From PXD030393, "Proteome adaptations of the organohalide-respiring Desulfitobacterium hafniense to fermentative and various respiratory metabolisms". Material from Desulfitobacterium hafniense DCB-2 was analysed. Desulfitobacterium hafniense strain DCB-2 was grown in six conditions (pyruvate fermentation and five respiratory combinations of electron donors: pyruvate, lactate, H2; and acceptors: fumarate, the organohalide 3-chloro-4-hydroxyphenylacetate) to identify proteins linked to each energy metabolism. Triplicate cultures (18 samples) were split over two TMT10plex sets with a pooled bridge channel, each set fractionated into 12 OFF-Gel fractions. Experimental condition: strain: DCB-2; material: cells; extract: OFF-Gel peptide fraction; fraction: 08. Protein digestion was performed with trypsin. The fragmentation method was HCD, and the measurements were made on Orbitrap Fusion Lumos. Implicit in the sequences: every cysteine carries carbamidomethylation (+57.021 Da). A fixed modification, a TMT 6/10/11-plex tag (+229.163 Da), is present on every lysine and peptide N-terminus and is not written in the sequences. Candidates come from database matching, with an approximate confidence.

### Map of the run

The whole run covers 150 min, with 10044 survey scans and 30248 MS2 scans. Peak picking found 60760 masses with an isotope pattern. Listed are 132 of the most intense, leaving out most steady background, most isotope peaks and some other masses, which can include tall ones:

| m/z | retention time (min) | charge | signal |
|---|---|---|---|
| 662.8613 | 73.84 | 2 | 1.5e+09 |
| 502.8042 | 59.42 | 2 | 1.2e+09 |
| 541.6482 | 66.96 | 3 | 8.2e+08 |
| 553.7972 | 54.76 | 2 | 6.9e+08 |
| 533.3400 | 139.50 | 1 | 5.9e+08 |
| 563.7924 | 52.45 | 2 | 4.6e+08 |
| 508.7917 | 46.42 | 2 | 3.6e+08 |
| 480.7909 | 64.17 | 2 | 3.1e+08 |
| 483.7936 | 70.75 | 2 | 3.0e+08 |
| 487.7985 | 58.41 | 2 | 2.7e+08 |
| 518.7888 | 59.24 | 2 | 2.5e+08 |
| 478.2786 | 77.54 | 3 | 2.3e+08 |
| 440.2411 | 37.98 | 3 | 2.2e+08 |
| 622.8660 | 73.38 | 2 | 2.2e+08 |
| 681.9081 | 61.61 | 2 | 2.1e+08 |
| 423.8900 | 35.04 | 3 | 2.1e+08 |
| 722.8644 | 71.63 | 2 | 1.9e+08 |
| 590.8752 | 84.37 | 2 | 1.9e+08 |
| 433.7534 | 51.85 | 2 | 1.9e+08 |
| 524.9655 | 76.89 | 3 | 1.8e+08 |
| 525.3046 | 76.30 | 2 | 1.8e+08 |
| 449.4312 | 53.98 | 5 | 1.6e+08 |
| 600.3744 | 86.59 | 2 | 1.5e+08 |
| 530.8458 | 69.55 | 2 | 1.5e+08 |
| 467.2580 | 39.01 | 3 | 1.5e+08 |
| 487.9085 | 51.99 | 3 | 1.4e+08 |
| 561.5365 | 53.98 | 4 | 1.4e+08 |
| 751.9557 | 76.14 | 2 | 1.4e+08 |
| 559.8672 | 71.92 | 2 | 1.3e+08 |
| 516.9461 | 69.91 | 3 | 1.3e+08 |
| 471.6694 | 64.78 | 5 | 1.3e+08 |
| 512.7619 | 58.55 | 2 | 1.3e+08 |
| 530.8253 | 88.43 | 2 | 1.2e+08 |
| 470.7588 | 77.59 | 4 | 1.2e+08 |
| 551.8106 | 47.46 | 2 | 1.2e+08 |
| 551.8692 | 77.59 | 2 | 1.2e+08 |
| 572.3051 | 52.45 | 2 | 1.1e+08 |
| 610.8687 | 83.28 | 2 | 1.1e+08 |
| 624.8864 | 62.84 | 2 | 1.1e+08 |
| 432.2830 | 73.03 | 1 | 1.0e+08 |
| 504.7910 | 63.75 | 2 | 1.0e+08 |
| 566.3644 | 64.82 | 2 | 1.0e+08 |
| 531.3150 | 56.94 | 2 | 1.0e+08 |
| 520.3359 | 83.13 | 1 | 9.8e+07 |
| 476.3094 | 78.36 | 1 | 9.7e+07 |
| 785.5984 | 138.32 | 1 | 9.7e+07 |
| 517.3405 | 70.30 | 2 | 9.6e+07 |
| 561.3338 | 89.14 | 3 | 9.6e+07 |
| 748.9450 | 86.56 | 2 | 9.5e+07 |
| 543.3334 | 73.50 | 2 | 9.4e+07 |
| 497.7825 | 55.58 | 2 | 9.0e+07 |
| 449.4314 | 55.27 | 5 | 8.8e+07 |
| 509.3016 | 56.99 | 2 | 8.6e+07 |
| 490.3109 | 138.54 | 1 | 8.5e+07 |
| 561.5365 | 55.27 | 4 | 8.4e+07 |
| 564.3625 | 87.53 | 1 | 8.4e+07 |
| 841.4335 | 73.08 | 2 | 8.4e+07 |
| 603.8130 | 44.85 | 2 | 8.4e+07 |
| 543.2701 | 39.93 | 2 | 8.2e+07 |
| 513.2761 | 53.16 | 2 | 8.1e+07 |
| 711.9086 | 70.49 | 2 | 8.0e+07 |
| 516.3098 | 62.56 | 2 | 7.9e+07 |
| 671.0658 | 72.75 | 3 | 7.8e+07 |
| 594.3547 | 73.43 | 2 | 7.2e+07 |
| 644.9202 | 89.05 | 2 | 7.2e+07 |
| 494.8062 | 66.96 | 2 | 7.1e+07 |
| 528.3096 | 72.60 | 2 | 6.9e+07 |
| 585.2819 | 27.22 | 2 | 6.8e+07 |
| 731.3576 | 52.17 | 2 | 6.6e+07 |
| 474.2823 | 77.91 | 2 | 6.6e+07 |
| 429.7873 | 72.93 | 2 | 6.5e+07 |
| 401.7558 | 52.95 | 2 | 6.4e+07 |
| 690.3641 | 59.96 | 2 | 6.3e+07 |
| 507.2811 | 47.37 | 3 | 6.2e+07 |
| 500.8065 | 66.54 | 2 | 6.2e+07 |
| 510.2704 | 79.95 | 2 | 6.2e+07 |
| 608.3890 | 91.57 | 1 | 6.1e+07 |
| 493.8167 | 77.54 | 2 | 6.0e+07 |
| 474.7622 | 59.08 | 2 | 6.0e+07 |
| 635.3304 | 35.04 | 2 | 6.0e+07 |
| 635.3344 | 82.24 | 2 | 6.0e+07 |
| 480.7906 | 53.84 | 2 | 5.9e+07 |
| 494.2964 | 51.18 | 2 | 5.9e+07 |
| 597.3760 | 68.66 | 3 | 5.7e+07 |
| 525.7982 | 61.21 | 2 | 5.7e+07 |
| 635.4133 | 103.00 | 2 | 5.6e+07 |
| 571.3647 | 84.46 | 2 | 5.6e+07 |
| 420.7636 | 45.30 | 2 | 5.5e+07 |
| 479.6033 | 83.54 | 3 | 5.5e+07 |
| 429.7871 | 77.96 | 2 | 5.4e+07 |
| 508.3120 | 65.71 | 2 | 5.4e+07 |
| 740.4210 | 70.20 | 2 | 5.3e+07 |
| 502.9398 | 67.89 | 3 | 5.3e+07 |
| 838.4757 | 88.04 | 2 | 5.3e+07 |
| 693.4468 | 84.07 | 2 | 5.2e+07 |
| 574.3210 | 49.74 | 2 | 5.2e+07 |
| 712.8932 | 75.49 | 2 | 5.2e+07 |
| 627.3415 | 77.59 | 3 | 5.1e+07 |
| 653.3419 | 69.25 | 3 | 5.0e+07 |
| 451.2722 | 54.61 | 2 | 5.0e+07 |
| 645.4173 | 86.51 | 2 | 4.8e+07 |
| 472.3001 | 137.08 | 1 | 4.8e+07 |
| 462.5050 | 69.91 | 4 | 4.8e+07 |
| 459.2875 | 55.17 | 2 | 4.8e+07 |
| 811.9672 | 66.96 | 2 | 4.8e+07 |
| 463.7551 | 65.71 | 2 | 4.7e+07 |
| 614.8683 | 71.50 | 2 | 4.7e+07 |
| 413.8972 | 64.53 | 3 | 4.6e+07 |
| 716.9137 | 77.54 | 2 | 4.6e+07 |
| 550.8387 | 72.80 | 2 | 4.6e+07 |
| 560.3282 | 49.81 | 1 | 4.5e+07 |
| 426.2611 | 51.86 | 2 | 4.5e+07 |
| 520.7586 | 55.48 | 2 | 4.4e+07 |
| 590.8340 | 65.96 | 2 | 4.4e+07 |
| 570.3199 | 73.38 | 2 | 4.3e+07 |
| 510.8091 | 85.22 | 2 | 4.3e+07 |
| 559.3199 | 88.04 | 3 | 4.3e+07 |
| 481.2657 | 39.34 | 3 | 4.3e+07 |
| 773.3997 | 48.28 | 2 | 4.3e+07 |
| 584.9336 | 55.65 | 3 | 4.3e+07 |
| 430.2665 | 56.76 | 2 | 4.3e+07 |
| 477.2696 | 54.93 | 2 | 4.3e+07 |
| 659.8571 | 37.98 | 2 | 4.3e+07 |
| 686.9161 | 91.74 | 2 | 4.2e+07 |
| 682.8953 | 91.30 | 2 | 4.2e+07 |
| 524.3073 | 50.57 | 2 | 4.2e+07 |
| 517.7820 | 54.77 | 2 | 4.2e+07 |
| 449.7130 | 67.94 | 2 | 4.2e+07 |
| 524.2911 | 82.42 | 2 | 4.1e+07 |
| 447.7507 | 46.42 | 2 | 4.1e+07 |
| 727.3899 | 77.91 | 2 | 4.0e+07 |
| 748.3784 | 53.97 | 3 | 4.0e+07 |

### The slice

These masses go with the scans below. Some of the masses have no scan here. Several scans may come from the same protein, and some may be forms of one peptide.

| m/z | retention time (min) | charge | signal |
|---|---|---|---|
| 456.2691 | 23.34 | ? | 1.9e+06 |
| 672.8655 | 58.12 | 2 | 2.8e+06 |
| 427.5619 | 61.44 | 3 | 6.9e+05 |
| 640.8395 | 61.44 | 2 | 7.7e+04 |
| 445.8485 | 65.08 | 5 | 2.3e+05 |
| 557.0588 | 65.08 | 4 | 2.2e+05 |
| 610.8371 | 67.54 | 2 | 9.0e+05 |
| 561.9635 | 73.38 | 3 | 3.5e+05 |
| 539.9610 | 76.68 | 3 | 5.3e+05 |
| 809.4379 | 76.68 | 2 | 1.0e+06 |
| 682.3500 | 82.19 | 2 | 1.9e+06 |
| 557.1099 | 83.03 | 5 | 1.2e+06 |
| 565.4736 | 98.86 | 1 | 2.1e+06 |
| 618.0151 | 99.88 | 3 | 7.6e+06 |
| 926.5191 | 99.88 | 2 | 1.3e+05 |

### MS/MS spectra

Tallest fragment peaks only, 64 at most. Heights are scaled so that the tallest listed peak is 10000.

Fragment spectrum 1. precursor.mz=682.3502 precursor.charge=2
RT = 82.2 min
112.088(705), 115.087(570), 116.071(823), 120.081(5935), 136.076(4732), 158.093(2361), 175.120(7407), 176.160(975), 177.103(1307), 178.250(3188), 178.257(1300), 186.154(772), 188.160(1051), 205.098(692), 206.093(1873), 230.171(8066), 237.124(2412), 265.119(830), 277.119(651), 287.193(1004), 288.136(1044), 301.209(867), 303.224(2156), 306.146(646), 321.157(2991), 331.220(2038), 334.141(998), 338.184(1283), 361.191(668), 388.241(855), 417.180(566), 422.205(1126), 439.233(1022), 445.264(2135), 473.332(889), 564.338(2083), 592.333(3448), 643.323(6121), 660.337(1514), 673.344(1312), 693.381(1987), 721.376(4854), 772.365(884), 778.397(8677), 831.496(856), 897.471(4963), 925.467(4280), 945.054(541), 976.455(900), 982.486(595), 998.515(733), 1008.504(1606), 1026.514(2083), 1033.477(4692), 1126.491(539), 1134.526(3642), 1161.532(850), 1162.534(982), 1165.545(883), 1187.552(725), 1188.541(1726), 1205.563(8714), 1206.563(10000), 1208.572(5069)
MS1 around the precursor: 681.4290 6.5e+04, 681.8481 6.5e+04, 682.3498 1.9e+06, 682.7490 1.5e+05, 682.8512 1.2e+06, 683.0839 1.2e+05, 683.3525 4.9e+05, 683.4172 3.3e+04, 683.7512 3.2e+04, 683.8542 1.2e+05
Peptide call: TGGFEGFTYR (near certain, 99%)
Annotated peaks:
- 112.09: immonium R-NH3
- 120.08: immonium F
- 136.08: immonium Y
- 158.09: y1-NH3
- 175.12: y1
- 177.10: internal GF-CO
- 205.10: internal GF
- 230.17: whole tag
- 237.12: internal TY-CO
- 265.12: internal TY
- 277.12: internal FE
- 288.14: internal GFT-H2O
- 303.22: a1
- 306.15: internal GFT
- 321.16: y2-NH3
- 331.22: b1
- 334.14: internal GFE
- 338.18: y2
- 388.24: b2
- 422.21: y3-NH3
- 439.23: y3
- 445.26: b3
- 564.34: a4
- 592.33: b4
- 643.32: y5
- 673.34: p-H2O(2+)
- 693.38: a5
- 721.38: b5
- 772.37: y6
- 778.40: b6
- 897.47: a7
- 925.47: b7
- 976.46: y8
- 998.52: a8
- 1008.50: b8-H2O
- 1026.51: b8
- 1033.48: y9

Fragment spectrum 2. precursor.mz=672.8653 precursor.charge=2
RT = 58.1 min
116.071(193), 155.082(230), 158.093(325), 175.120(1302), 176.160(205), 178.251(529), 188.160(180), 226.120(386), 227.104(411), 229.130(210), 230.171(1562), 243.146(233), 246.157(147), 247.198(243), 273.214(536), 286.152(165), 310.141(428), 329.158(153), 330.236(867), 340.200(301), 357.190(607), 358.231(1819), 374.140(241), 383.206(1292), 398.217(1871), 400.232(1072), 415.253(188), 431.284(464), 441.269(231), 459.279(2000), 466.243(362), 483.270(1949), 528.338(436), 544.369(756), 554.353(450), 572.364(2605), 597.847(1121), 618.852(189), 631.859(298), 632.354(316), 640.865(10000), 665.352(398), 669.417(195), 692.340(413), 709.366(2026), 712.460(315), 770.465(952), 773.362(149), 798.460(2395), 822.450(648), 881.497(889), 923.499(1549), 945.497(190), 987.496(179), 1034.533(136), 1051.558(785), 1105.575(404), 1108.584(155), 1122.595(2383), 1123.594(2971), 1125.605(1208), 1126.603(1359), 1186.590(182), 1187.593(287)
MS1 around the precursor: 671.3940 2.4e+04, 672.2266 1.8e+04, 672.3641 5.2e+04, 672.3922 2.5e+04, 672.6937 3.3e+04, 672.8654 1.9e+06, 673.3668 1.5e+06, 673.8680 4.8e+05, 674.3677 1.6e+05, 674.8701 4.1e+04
Peptide call: QTLPEM(+15.99)PGAR (near certain, 99%)
Annotated peaks:
- 158.09: y1-NH3
- 175.12: y1
- 226.12: internal PGA
- 229.13: y2-NH3
- 230.17: whole tag
- 246.16: y2
- 286.15: y3-NH3
- 330.24: a1
- 358.23: b1
- 374.14: internal PEM(+15.99)
- 383.21: y4-NH3
- 400.23: y4
- 431.28: a2
- 441.27: b2-H2O
- 459.28: b2
- 483.27: y5-CH4SO
- 544.37: a3
- 554.35: b3-H2O
- 572.36: b3
- 640.87: p-CH4SO(2+)
- 669.42: b4
- 709.37: y7-CH4SO
- 770.47: a5
- 773.36: y7
- 798.46: b5
- 822.45: y8-CH4SO
- 881.50: b6-CH4SO
- 923.50: y9-CH4SO
- 945.50: b6
- 987.50: y9

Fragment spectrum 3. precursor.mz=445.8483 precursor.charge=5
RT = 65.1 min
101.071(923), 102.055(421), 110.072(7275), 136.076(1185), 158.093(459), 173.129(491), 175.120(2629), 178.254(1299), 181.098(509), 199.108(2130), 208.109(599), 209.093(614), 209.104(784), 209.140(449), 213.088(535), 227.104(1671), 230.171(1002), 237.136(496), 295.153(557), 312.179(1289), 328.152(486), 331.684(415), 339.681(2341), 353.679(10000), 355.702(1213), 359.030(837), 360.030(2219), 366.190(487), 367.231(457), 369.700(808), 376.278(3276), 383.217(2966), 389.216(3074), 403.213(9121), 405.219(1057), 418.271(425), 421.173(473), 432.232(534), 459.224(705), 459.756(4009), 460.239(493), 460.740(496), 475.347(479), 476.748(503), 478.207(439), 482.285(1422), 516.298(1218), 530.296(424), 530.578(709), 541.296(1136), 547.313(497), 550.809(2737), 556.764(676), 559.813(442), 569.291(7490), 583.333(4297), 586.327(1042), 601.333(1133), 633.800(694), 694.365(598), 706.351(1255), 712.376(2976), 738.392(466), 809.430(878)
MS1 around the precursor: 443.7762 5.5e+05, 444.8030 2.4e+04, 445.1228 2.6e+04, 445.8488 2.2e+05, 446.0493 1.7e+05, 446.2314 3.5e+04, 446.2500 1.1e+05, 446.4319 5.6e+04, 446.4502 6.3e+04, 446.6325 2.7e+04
Peptide call: DSHHVILSAVQPETVAHR (near certain, 99%)
Annotated peaks:
- 101.07: immonium Q
- 102.06: immonium E
- 110.07: immonium H
- 158.09: y1-NH3
- 175.12: y1
- 199.11: internal PE-CO
- 209.09: internal PE-H2O
- 209.10: internal AH
- 209.14: internal HV-CO
- 227.10: internal PE
- 230.17: whole tag
- 237.14: internal HV
- 295.15: y2-NH3
- 312.18: y2
- 328.15: internal PET
- 353.68: b4(2+)
- 366.19: y3-NH3
- 383.22: y3
- 403.21: b5(2+)
- 405.22: y7(2+)
- 432.23: b2
- 459.76: b6(2+)
- 460.24: y8-H2O(2+)
- 460.74: y8-NH3(2+)
- 482.29: y4
- 516.30: b7(2+)
- 541.30: a3
- 550.81: b8-H2O(2+)
- 559.81: b8(2+)
- 569.29: b3
- 583.33: y5
- 586.33: b9-H2O(2+)
- 694.37: y6-H2O
- 706.35: b4
- 712.38: y6
- 809.43: y7

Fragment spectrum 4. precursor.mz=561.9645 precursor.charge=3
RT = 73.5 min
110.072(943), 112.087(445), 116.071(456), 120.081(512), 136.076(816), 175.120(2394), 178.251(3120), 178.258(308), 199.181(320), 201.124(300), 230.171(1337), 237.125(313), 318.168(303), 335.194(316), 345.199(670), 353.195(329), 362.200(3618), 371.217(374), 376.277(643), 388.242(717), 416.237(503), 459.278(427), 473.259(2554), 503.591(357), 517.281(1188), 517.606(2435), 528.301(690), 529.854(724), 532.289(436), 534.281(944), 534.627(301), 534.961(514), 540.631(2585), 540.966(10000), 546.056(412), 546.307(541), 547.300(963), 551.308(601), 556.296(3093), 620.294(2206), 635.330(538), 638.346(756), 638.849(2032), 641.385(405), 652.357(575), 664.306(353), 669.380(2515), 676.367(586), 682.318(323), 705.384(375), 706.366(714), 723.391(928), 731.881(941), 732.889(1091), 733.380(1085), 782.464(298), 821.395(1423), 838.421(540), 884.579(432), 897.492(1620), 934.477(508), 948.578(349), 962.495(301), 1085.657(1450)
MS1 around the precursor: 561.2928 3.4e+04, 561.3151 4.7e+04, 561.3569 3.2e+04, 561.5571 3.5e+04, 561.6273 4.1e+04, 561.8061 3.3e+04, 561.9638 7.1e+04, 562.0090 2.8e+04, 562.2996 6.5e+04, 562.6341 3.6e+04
Peptide call: DAGM(+15.99)LIDATYGRR (near certain, 99%)
Annotated peaks:
- 112.09: immonium R-NH3
- 136.08: immonium Y
- 175.12: y1
- 230.17: whole tag
- 318.17: y5-NH3(2+)
- 345.20: b1
- 353.20: y6-H2O(2+)
- 362.20: y6(2+)
- 371.22: y3-NH3
- 388.24: y3
- 416.24: b2
- 473.26: b3
- 534.28: y4-NH3
- 540.63: p-CH4SO(3+)
- 551.31: y4
- 556.30: b4-CH4SO
- 620.29: b4
- 635.33: y5-NH3
- 652.36: y5
- 669.38: b5-CH4SO
- 705.38: y6-H2O
- 706.37: y6-NH3
- 723.39: y6
- 733.38: b5
- 782.46: b6-CH4SO
- 821.40: y7-NH3
- 838.42: y7
- 897.49: b7-CH4SO
- 934.48: y8-NH3

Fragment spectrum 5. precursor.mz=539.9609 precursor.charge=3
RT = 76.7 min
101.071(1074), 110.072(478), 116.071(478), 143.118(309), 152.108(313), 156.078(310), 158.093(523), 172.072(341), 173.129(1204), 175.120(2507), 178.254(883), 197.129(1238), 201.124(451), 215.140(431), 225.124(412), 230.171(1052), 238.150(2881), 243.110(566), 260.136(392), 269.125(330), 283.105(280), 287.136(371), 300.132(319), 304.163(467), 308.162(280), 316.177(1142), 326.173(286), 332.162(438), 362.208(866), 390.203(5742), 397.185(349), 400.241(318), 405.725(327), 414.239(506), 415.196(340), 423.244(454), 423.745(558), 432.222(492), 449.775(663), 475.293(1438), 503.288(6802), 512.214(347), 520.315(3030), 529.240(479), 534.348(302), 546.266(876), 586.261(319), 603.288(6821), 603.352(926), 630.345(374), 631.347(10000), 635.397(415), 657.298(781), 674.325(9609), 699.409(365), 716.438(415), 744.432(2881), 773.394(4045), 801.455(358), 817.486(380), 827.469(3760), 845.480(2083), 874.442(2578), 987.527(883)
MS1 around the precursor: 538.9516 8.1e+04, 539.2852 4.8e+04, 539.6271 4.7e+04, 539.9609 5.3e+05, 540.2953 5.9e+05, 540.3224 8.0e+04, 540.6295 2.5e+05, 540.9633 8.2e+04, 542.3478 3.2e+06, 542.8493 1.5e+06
Peptide call: CIQLTVAGNQER (near certain, 99%)
Annotated peaks:
- 101.07: immonium Q
- 158.09: y1-NH3
- 172.07: internal GN
- 173.13: internal TV-CO
- 175.12: y1
- 197.13: internal LT-H2O
- 201.12: internal TV
- 215.14: internal LT
- 230.17: whole tag
- 243.11: internal NQ
- 287.14: y2-NH3
- 300.13: internal GNQ
- 304.16: y2
- 362.21: a1
- 390.20: b1
- 415.20: y3-NH3
- 432.22: y3
- 475.29: a2
- 503.29: b2
- 529.24: y4-NH3
- 546.27: y4
- 586.26: y5-NH3
- 603.29: y5
- 603.35: a3
- 631.35: b3
- 657.30: y6-NH3
- 674.33: y6
- 716.44: a4
- 744.43: b4
- 773.39: y7
- 817.49: a5
- 827.47: b5-H2O
- 845.48: b5
- 874.44: y8
- 987.53: y9

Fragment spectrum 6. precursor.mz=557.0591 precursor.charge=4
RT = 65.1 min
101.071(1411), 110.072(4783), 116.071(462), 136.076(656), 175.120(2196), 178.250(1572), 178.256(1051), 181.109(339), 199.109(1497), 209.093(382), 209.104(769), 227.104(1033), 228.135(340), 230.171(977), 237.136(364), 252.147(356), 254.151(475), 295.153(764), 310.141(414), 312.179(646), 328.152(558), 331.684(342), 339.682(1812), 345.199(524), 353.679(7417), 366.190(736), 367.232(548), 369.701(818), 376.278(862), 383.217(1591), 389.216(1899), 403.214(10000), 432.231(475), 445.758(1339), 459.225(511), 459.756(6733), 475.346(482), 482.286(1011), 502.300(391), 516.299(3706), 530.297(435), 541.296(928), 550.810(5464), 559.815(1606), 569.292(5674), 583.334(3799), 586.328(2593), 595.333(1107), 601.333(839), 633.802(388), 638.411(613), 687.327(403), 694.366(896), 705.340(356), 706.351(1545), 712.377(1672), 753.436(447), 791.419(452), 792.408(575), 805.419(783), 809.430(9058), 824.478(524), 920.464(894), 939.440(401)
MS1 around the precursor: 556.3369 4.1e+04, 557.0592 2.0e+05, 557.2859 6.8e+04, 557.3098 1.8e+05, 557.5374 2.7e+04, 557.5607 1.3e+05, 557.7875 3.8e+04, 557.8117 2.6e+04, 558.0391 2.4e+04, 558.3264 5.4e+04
Same neutral mass as scan 3, in a different charge state and at about the same time. Shared peaks include that scan's b8(2+), y1, y2, y3, y4, y5, y6 and y7.
Peptide call: DSHHVILSAVQPETVAHR (near certain, 99%)
Annotated peaks:
- 101.07: immonium Q
- 110.07: immonium H
- 175.12: y1
- 181.11: internal AH-CO
- 199.11: internal PE-CO
- 209.09: internal PE-H2O
- 209.10: internal AH
- 227.10: internal PE
- 228.14: internal VQ
- 230.17: whole tag
- 237.14: internal HV
- 295.15: y2-NH3
- 310.14: internal PET-H2O
- 312.18: y2
- 328.15: internal PET
- 345.20: b1
- 353.68: b4(2+)
- 366.19: y3-NH3
- 383.22: y3
- 403.21: b5(2+)
- 432.23: b2
- 459.76: b6(2+)
- 482.29: y4
- 516.30: b7(2+)
- 541.30: a3
- 550.81: b8-H2O(2+)
- 559.82: b8(2+)
- 569.29: b3
- 583.33: y5
- 586.33: b9-H2O(2+)
- 595.33: b9(2+)
- 694.37: y6-H2O
- 706.35: b4
- 712.38: y6
- 791.42: y7-H2O
- 792.41: y7-NH3
- 805.42: b5
- 809.43: y7
- 920.46: y8-NH3

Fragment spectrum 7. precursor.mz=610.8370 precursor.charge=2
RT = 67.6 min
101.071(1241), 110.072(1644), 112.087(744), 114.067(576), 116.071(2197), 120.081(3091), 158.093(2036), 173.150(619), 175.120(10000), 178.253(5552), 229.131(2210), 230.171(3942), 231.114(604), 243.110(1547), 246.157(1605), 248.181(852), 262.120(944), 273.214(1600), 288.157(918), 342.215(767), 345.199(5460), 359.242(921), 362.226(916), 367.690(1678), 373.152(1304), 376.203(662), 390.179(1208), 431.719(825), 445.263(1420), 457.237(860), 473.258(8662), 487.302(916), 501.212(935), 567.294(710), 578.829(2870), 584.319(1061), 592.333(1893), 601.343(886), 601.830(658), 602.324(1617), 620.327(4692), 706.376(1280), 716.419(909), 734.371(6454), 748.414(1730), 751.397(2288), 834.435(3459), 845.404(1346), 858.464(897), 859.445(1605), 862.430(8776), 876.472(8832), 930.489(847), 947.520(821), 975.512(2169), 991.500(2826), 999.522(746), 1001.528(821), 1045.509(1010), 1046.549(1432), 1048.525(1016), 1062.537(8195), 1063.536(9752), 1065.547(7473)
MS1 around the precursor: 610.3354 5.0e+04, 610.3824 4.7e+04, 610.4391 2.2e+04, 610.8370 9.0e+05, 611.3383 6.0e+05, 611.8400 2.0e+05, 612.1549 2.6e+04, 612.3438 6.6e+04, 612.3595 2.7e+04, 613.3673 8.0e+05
Peptide call: DQFNQLAR (near certain, 99%)
Annotated peaks:
- 101.07: immonium Q
- 112.09: immonium R-NH3
- 120.08: immonium F
- 158.09: y1-NH3
- 175.12: y1
- 229.13: y2-NH3
- 230.17: whole tag
- 243.11: internal NQ
- 246.16: y2
- 262.12: internal FN
- 342.22: y3-NH3
- 345.20: b1
- 359.24: y3
- 390.18: internal QFN
- 445.26: a2
- 473.26: b2
- 487.30: y4
- 584.32: y5-NH3
- 592.33: a3
- 601.34: y5
- 601.83: p-H2O(2+)
- 602.32: p-NH3(2+)
- 620.33: b3
- 706.38: a4
- 734.37: b4
- 748.41: y6
- 834.44: a5
- 845.40: b5-NH3
- 859.45: y7-NH3
- 862.43: b5
- 876.47: y7
- 947.52: a6
- 975.51: b6
- 1046.55: b7

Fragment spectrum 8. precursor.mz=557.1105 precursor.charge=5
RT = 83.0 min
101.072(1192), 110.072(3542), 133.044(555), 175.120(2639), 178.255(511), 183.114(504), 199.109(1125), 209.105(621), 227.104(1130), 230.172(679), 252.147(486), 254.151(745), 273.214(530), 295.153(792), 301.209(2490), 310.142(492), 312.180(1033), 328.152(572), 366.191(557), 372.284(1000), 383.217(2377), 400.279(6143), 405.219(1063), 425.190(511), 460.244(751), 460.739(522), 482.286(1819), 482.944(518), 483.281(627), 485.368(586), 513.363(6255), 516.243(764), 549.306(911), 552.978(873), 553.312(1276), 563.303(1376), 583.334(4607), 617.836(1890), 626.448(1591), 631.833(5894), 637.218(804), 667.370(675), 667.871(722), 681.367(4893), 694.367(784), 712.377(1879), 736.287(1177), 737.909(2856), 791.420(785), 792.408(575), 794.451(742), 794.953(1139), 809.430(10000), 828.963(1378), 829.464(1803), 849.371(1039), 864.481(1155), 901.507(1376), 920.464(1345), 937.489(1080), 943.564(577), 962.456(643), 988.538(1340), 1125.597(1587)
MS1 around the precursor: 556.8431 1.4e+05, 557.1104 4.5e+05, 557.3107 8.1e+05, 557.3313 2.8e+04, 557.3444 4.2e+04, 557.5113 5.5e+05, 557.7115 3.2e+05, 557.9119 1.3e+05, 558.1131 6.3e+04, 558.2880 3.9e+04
Relative to scan 6, the neutral mass is about 556.31 Da heavier. Shared peaks include scan 6's y1, y2, y3, y4, y5, y6 and y7. Moved by the same mass, divided by the ion's charge: that scan's b1 to 901.51 (b6 here), b2 to 988.54 (b7 here), b3 to 1125.60 (b8 here), b4(2+) to 631.83 (b9(2+) here), b5(2+) to 681.37 (b10(2+) here).
Peptide call: AVIICDSHHVILSAVQPETVAHR (near certain, 99%)
Annotated peaks:
- 101.07: immonium Q
- 110.07: immonium H
- 133.04: immonium C(cam)
- 175.12: y1
- 199.11: internal PE-CO
- 209.11: internal AH
- 227.10: internal PE
- 230.17: whole tag
- 273.21: a1
- 295.15: y2-NH3
- 301.21: b1
- 310.14: internal PET-H2O
- 312.18: y2
- 328.15: internal PET
- 366.19: y3-NH3
- 372.28: a2
- 383.22: y3
- 400.28: b2
- 405.22: y7(2+)
- 460.24: y8-H2O(2+)
- 460.74: y8-NH3(2+)
- 482.29: y4
- 485.37: a3
- 513.36: b3
- 552.98: y15(3+)
- 553.31: y15(3+) isotope
- 563.30: b8(2+)
- 583.33: y5
- 626.45: b4
- 631.83: b9(2+)
- 681.37: b10(2+)
- 694.37: y6-H2O
- 712.38: y6
- 737.91: b11(2+)
- 791.42: y7-H2O
- 792.41: y7-NH3
- 794.45: b12(2+)
- 794.95: b12(2+) isotope
- 809.43: y7
- 828.96: y15(2+)
- 829.46: y15(2+) isotope
- 864.48: b14-H2O(2+)
- 901.51: b6
- 920.46: y8-NH3
- 937.49: y8
- 988.54: b7
- 1125.60: b8

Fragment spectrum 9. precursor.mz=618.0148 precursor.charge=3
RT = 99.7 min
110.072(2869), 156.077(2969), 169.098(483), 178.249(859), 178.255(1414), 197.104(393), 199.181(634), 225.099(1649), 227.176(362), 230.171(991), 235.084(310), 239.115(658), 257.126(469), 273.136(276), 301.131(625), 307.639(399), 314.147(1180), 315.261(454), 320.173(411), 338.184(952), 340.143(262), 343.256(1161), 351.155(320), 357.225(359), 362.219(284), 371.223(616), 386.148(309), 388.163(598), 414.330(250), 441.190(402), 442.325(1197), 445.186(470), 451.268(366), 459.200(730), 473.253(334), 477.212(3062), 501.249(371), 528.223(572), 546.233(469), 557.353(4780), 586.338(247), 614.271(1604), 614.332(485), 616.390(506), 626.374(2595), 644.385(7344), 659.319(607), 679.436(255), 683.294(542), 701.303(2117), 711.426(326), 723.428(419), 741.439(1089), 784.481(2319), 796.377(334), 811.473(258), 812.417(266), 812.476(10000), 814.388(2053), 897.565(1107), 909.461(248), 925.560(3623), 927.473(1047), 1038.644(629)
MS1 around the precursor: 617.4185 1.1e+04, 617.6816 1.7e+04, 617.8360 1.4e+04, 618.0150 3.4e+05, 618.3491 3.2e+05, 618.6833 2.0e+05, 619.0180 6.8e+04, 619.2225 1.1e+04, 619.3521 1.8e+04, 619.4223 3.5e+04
Peptide call: LVDSPAIILSHYGTH (near certain, 99%)
Annotated peaks:
- 110.07: immonium H
- 156.08: y1
- 169.10: internal PA
- 197.10: internal SH-CO
- 199.18: internal II-CO
- 225.10: internal SH
- 227.18: internal II
- 230.17: whole tag
- 239.12: y2-H2O
- 257.13: y2
- 273.14: internal HY-CO
- 301.13: internal HY
- 307.64: y5(2+)
- 314.15: y3
- 315.26: a1
- 320.17: internal LSH-H2O
- 338.18: internal LSH
- 343.26: b1
- 351.16: y6(2+)
- 388.16: internal SHY
- 414.33: a2
- 442.33: b2
- 445.19: internal SHYG
- 451.27: internal ILSH
- 459.20: y4-H2O
- 477.21: y4
- 501.25: internal LSHY
- 557.35: b3
- 614.27: y5
- 616.39: a4
- 626.37: b4-H2O
- 644.39: b4
- 683.29: y6-H2O
- 701.30: y6
- 723.43: b5-H2O
- 741.44: b5
- 784.48: a6
- 796.38: y7-H2O
- 812.48: b6
- 814.39: y7
- 897.57: a7
- 909.46: y8-H2O
- 925.56: b7
- 927.47: y8
- 1038.64: b8

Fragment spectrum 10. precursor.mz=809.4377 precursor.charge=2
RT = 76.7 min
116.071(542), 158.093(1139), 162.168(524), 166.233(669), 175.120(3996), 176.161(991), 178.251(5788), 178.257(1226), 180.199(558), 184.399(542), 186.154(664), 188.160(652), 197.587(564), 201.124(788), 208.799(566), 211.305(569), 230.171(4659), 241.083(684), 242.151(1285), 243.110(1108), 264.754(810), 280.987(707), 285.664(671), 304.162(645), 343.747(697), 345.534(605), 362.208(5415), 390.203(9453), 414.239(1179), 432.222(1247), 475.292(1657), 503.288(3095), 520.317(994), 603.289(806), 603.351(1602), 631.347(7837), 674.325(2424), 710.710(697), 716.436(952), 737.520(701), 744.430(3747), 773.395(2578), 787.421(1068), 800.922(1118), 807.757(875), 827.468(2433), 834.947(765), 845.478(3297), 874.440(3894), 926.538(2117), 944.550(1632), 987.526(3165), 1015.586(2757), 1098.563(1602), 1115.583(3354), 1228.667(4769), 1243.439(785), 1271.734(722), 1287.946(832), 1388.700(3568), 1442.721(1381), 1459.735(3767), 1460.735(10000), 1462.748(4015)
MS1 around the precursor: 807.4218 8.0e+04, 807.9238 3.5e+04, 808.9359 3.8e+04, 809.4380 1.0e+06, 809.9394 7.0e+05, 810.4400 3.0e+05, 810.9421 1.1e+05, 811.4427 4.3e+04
Same neutral mass as scan 5, at another charge and at about the same time. Shared peaks include that scan's y1, y2, y3, y5, y6, y7, y8 and y9.
Peptide call: CIQLTVAGNQER (near certain, 99%)
Annotated peaks:
- 158.09: y1-NH3
- 175.12: y1
- 201.12: internal TV
- 230.17: whole tag
- 242.15: internal IQ
- 243.11: internal NQ
- 304.16: y2
- 362.21: a1
- 390.20: b1
- 432.22: y3
- 475.29: a2
- 503.29: b2
- 603.29: y5
- 603.35: a3
- 631.35: b3
- 674.33: y6
- 716.44: a4
- 744.43: b4
- 773.40: y7
- 800.92: p-NH3(2+)
- 827.47: b5-H2O
- 845.48: b5
- 874.44: y8
- 926.54: b6-H2O
- 944.55: b6
- 987.53: y9
- 1015.59: b7
- 1098.56: y10-NH3
- 1115.58: y10
- 1228.67: y11

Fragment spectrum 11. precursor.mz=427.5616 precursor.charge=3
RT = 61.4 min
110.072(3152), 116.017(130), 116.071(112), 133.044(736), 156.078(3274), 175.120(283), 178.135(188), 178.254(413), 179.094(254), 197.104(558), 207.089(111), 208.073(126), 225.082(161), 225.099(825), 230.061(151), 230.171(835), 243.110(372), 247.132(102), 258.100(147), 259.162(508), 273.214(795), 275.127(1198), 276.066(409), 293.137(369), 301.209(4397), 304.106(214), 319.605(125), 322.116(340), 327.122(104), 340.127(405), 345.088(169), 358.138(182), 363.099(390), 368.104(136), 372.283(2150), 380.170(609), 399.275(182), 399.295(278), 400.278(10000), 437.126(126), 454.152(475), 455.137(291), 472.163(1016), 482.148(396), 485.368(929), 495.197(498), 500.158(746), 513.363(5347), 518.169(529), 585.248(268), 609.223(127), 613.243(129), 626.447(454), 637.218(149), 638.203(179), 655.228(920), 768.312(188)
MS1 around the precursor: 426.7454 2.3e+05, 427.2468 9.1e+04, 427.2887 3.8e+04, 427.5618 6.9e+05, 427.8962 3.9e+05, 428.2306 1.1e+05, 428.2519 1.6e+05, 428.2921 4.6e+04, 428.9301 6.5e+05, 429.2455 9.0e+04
Relative to scan 8, the neutral mass is about 1500.85 Da lighter. The peaks in common include scan 8's b1, b2, b3 and b4.
Peptide call: AVIICDSHH (near certain, 99%)
Annotated peaks:
- 110.07: immonium H
- 133.04: immonium C(cam)
- 156.08: y1
- 197.10: internal SH-CO
- 207.09: internal SH-H2O
- 225.10: internal SH
- 230.17: whole tag
- 273.21: a1
- 275.13: y2-H2O
- 276.07: internal CD
- 293.14: y2
- 301.21: b1
- 322.12: internal DSH-H2O
- 340.13: internal DSH
- 345.09: internal CDS-H2O
- 363.10: internal CDS
- 372.28: a2
- 380.17: y3
- 400.28: b2
- 485.37: a3
- 495.20: y4
- 500.16: internal CDSH
- 513.36: b3
- 626.45: b4
- 637.22: y5-H2O
- 655.23: y5
- 768.31: y6

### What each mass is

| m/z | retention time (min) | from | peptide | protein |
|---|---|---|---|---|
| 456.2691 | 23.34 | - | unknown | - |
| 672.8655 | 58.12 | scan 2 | QTLPEM(+15.99)PGAR | gatB |
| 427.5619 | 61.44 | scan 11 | AVIICDSHH | Dhaf_3895 |
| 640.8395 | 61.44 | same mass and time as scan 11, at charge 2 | AVIICDSHH | Dhaf_3895 |
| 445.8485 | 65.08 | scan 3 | DSHHVILSAVQPETVAHR | Dhaf_3895 |
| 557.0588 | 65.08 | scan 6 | DSHHVILSAVQPETVAHR | Dhaf_3895 |
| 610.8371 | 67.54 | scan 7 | DQFNQLAR | flgK |
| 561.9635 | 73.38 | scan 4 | DAGM(+15.99)LIDATYGRR | Dhaf_3895 |
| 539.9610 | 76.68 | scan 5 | CIQLTVAGNQER | pyridoxal kinase (B8FW67) |
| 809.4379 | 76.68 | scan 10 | CIQLTVAGNQER | pyridoxal kinase (B8FW67) |
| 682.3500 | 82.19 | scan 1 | TGGFEGFTYR | pyridoxal kinase (B8FW67) |
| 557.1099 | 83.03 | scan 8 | AVIICDSHHVILSAVQPETVAHR | Dhaf_3895 |
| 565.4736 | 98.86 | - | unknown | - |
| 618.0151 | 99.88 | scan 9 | LVDSPAIILSHYGTH | htpG |
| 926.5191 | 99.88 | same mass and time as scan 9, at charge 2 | LVDSPAIILSHYGTH | htpG |

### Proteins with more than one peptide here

- Scans 1, 5 and 10: 2 peptides of pyridoxal kinase (Dhaf_2653, B8FW67). These scans cover residues 47-56 and 252-263 of its 284 residues.
- Scans 3, 4, 6, 8 and 11: 4 peptides of Putative regulatory protein Dhaf_3895 (Dhaf_3895, B8FSC3). These scans cover residues 39-51 and 54-76 of its 91 residues.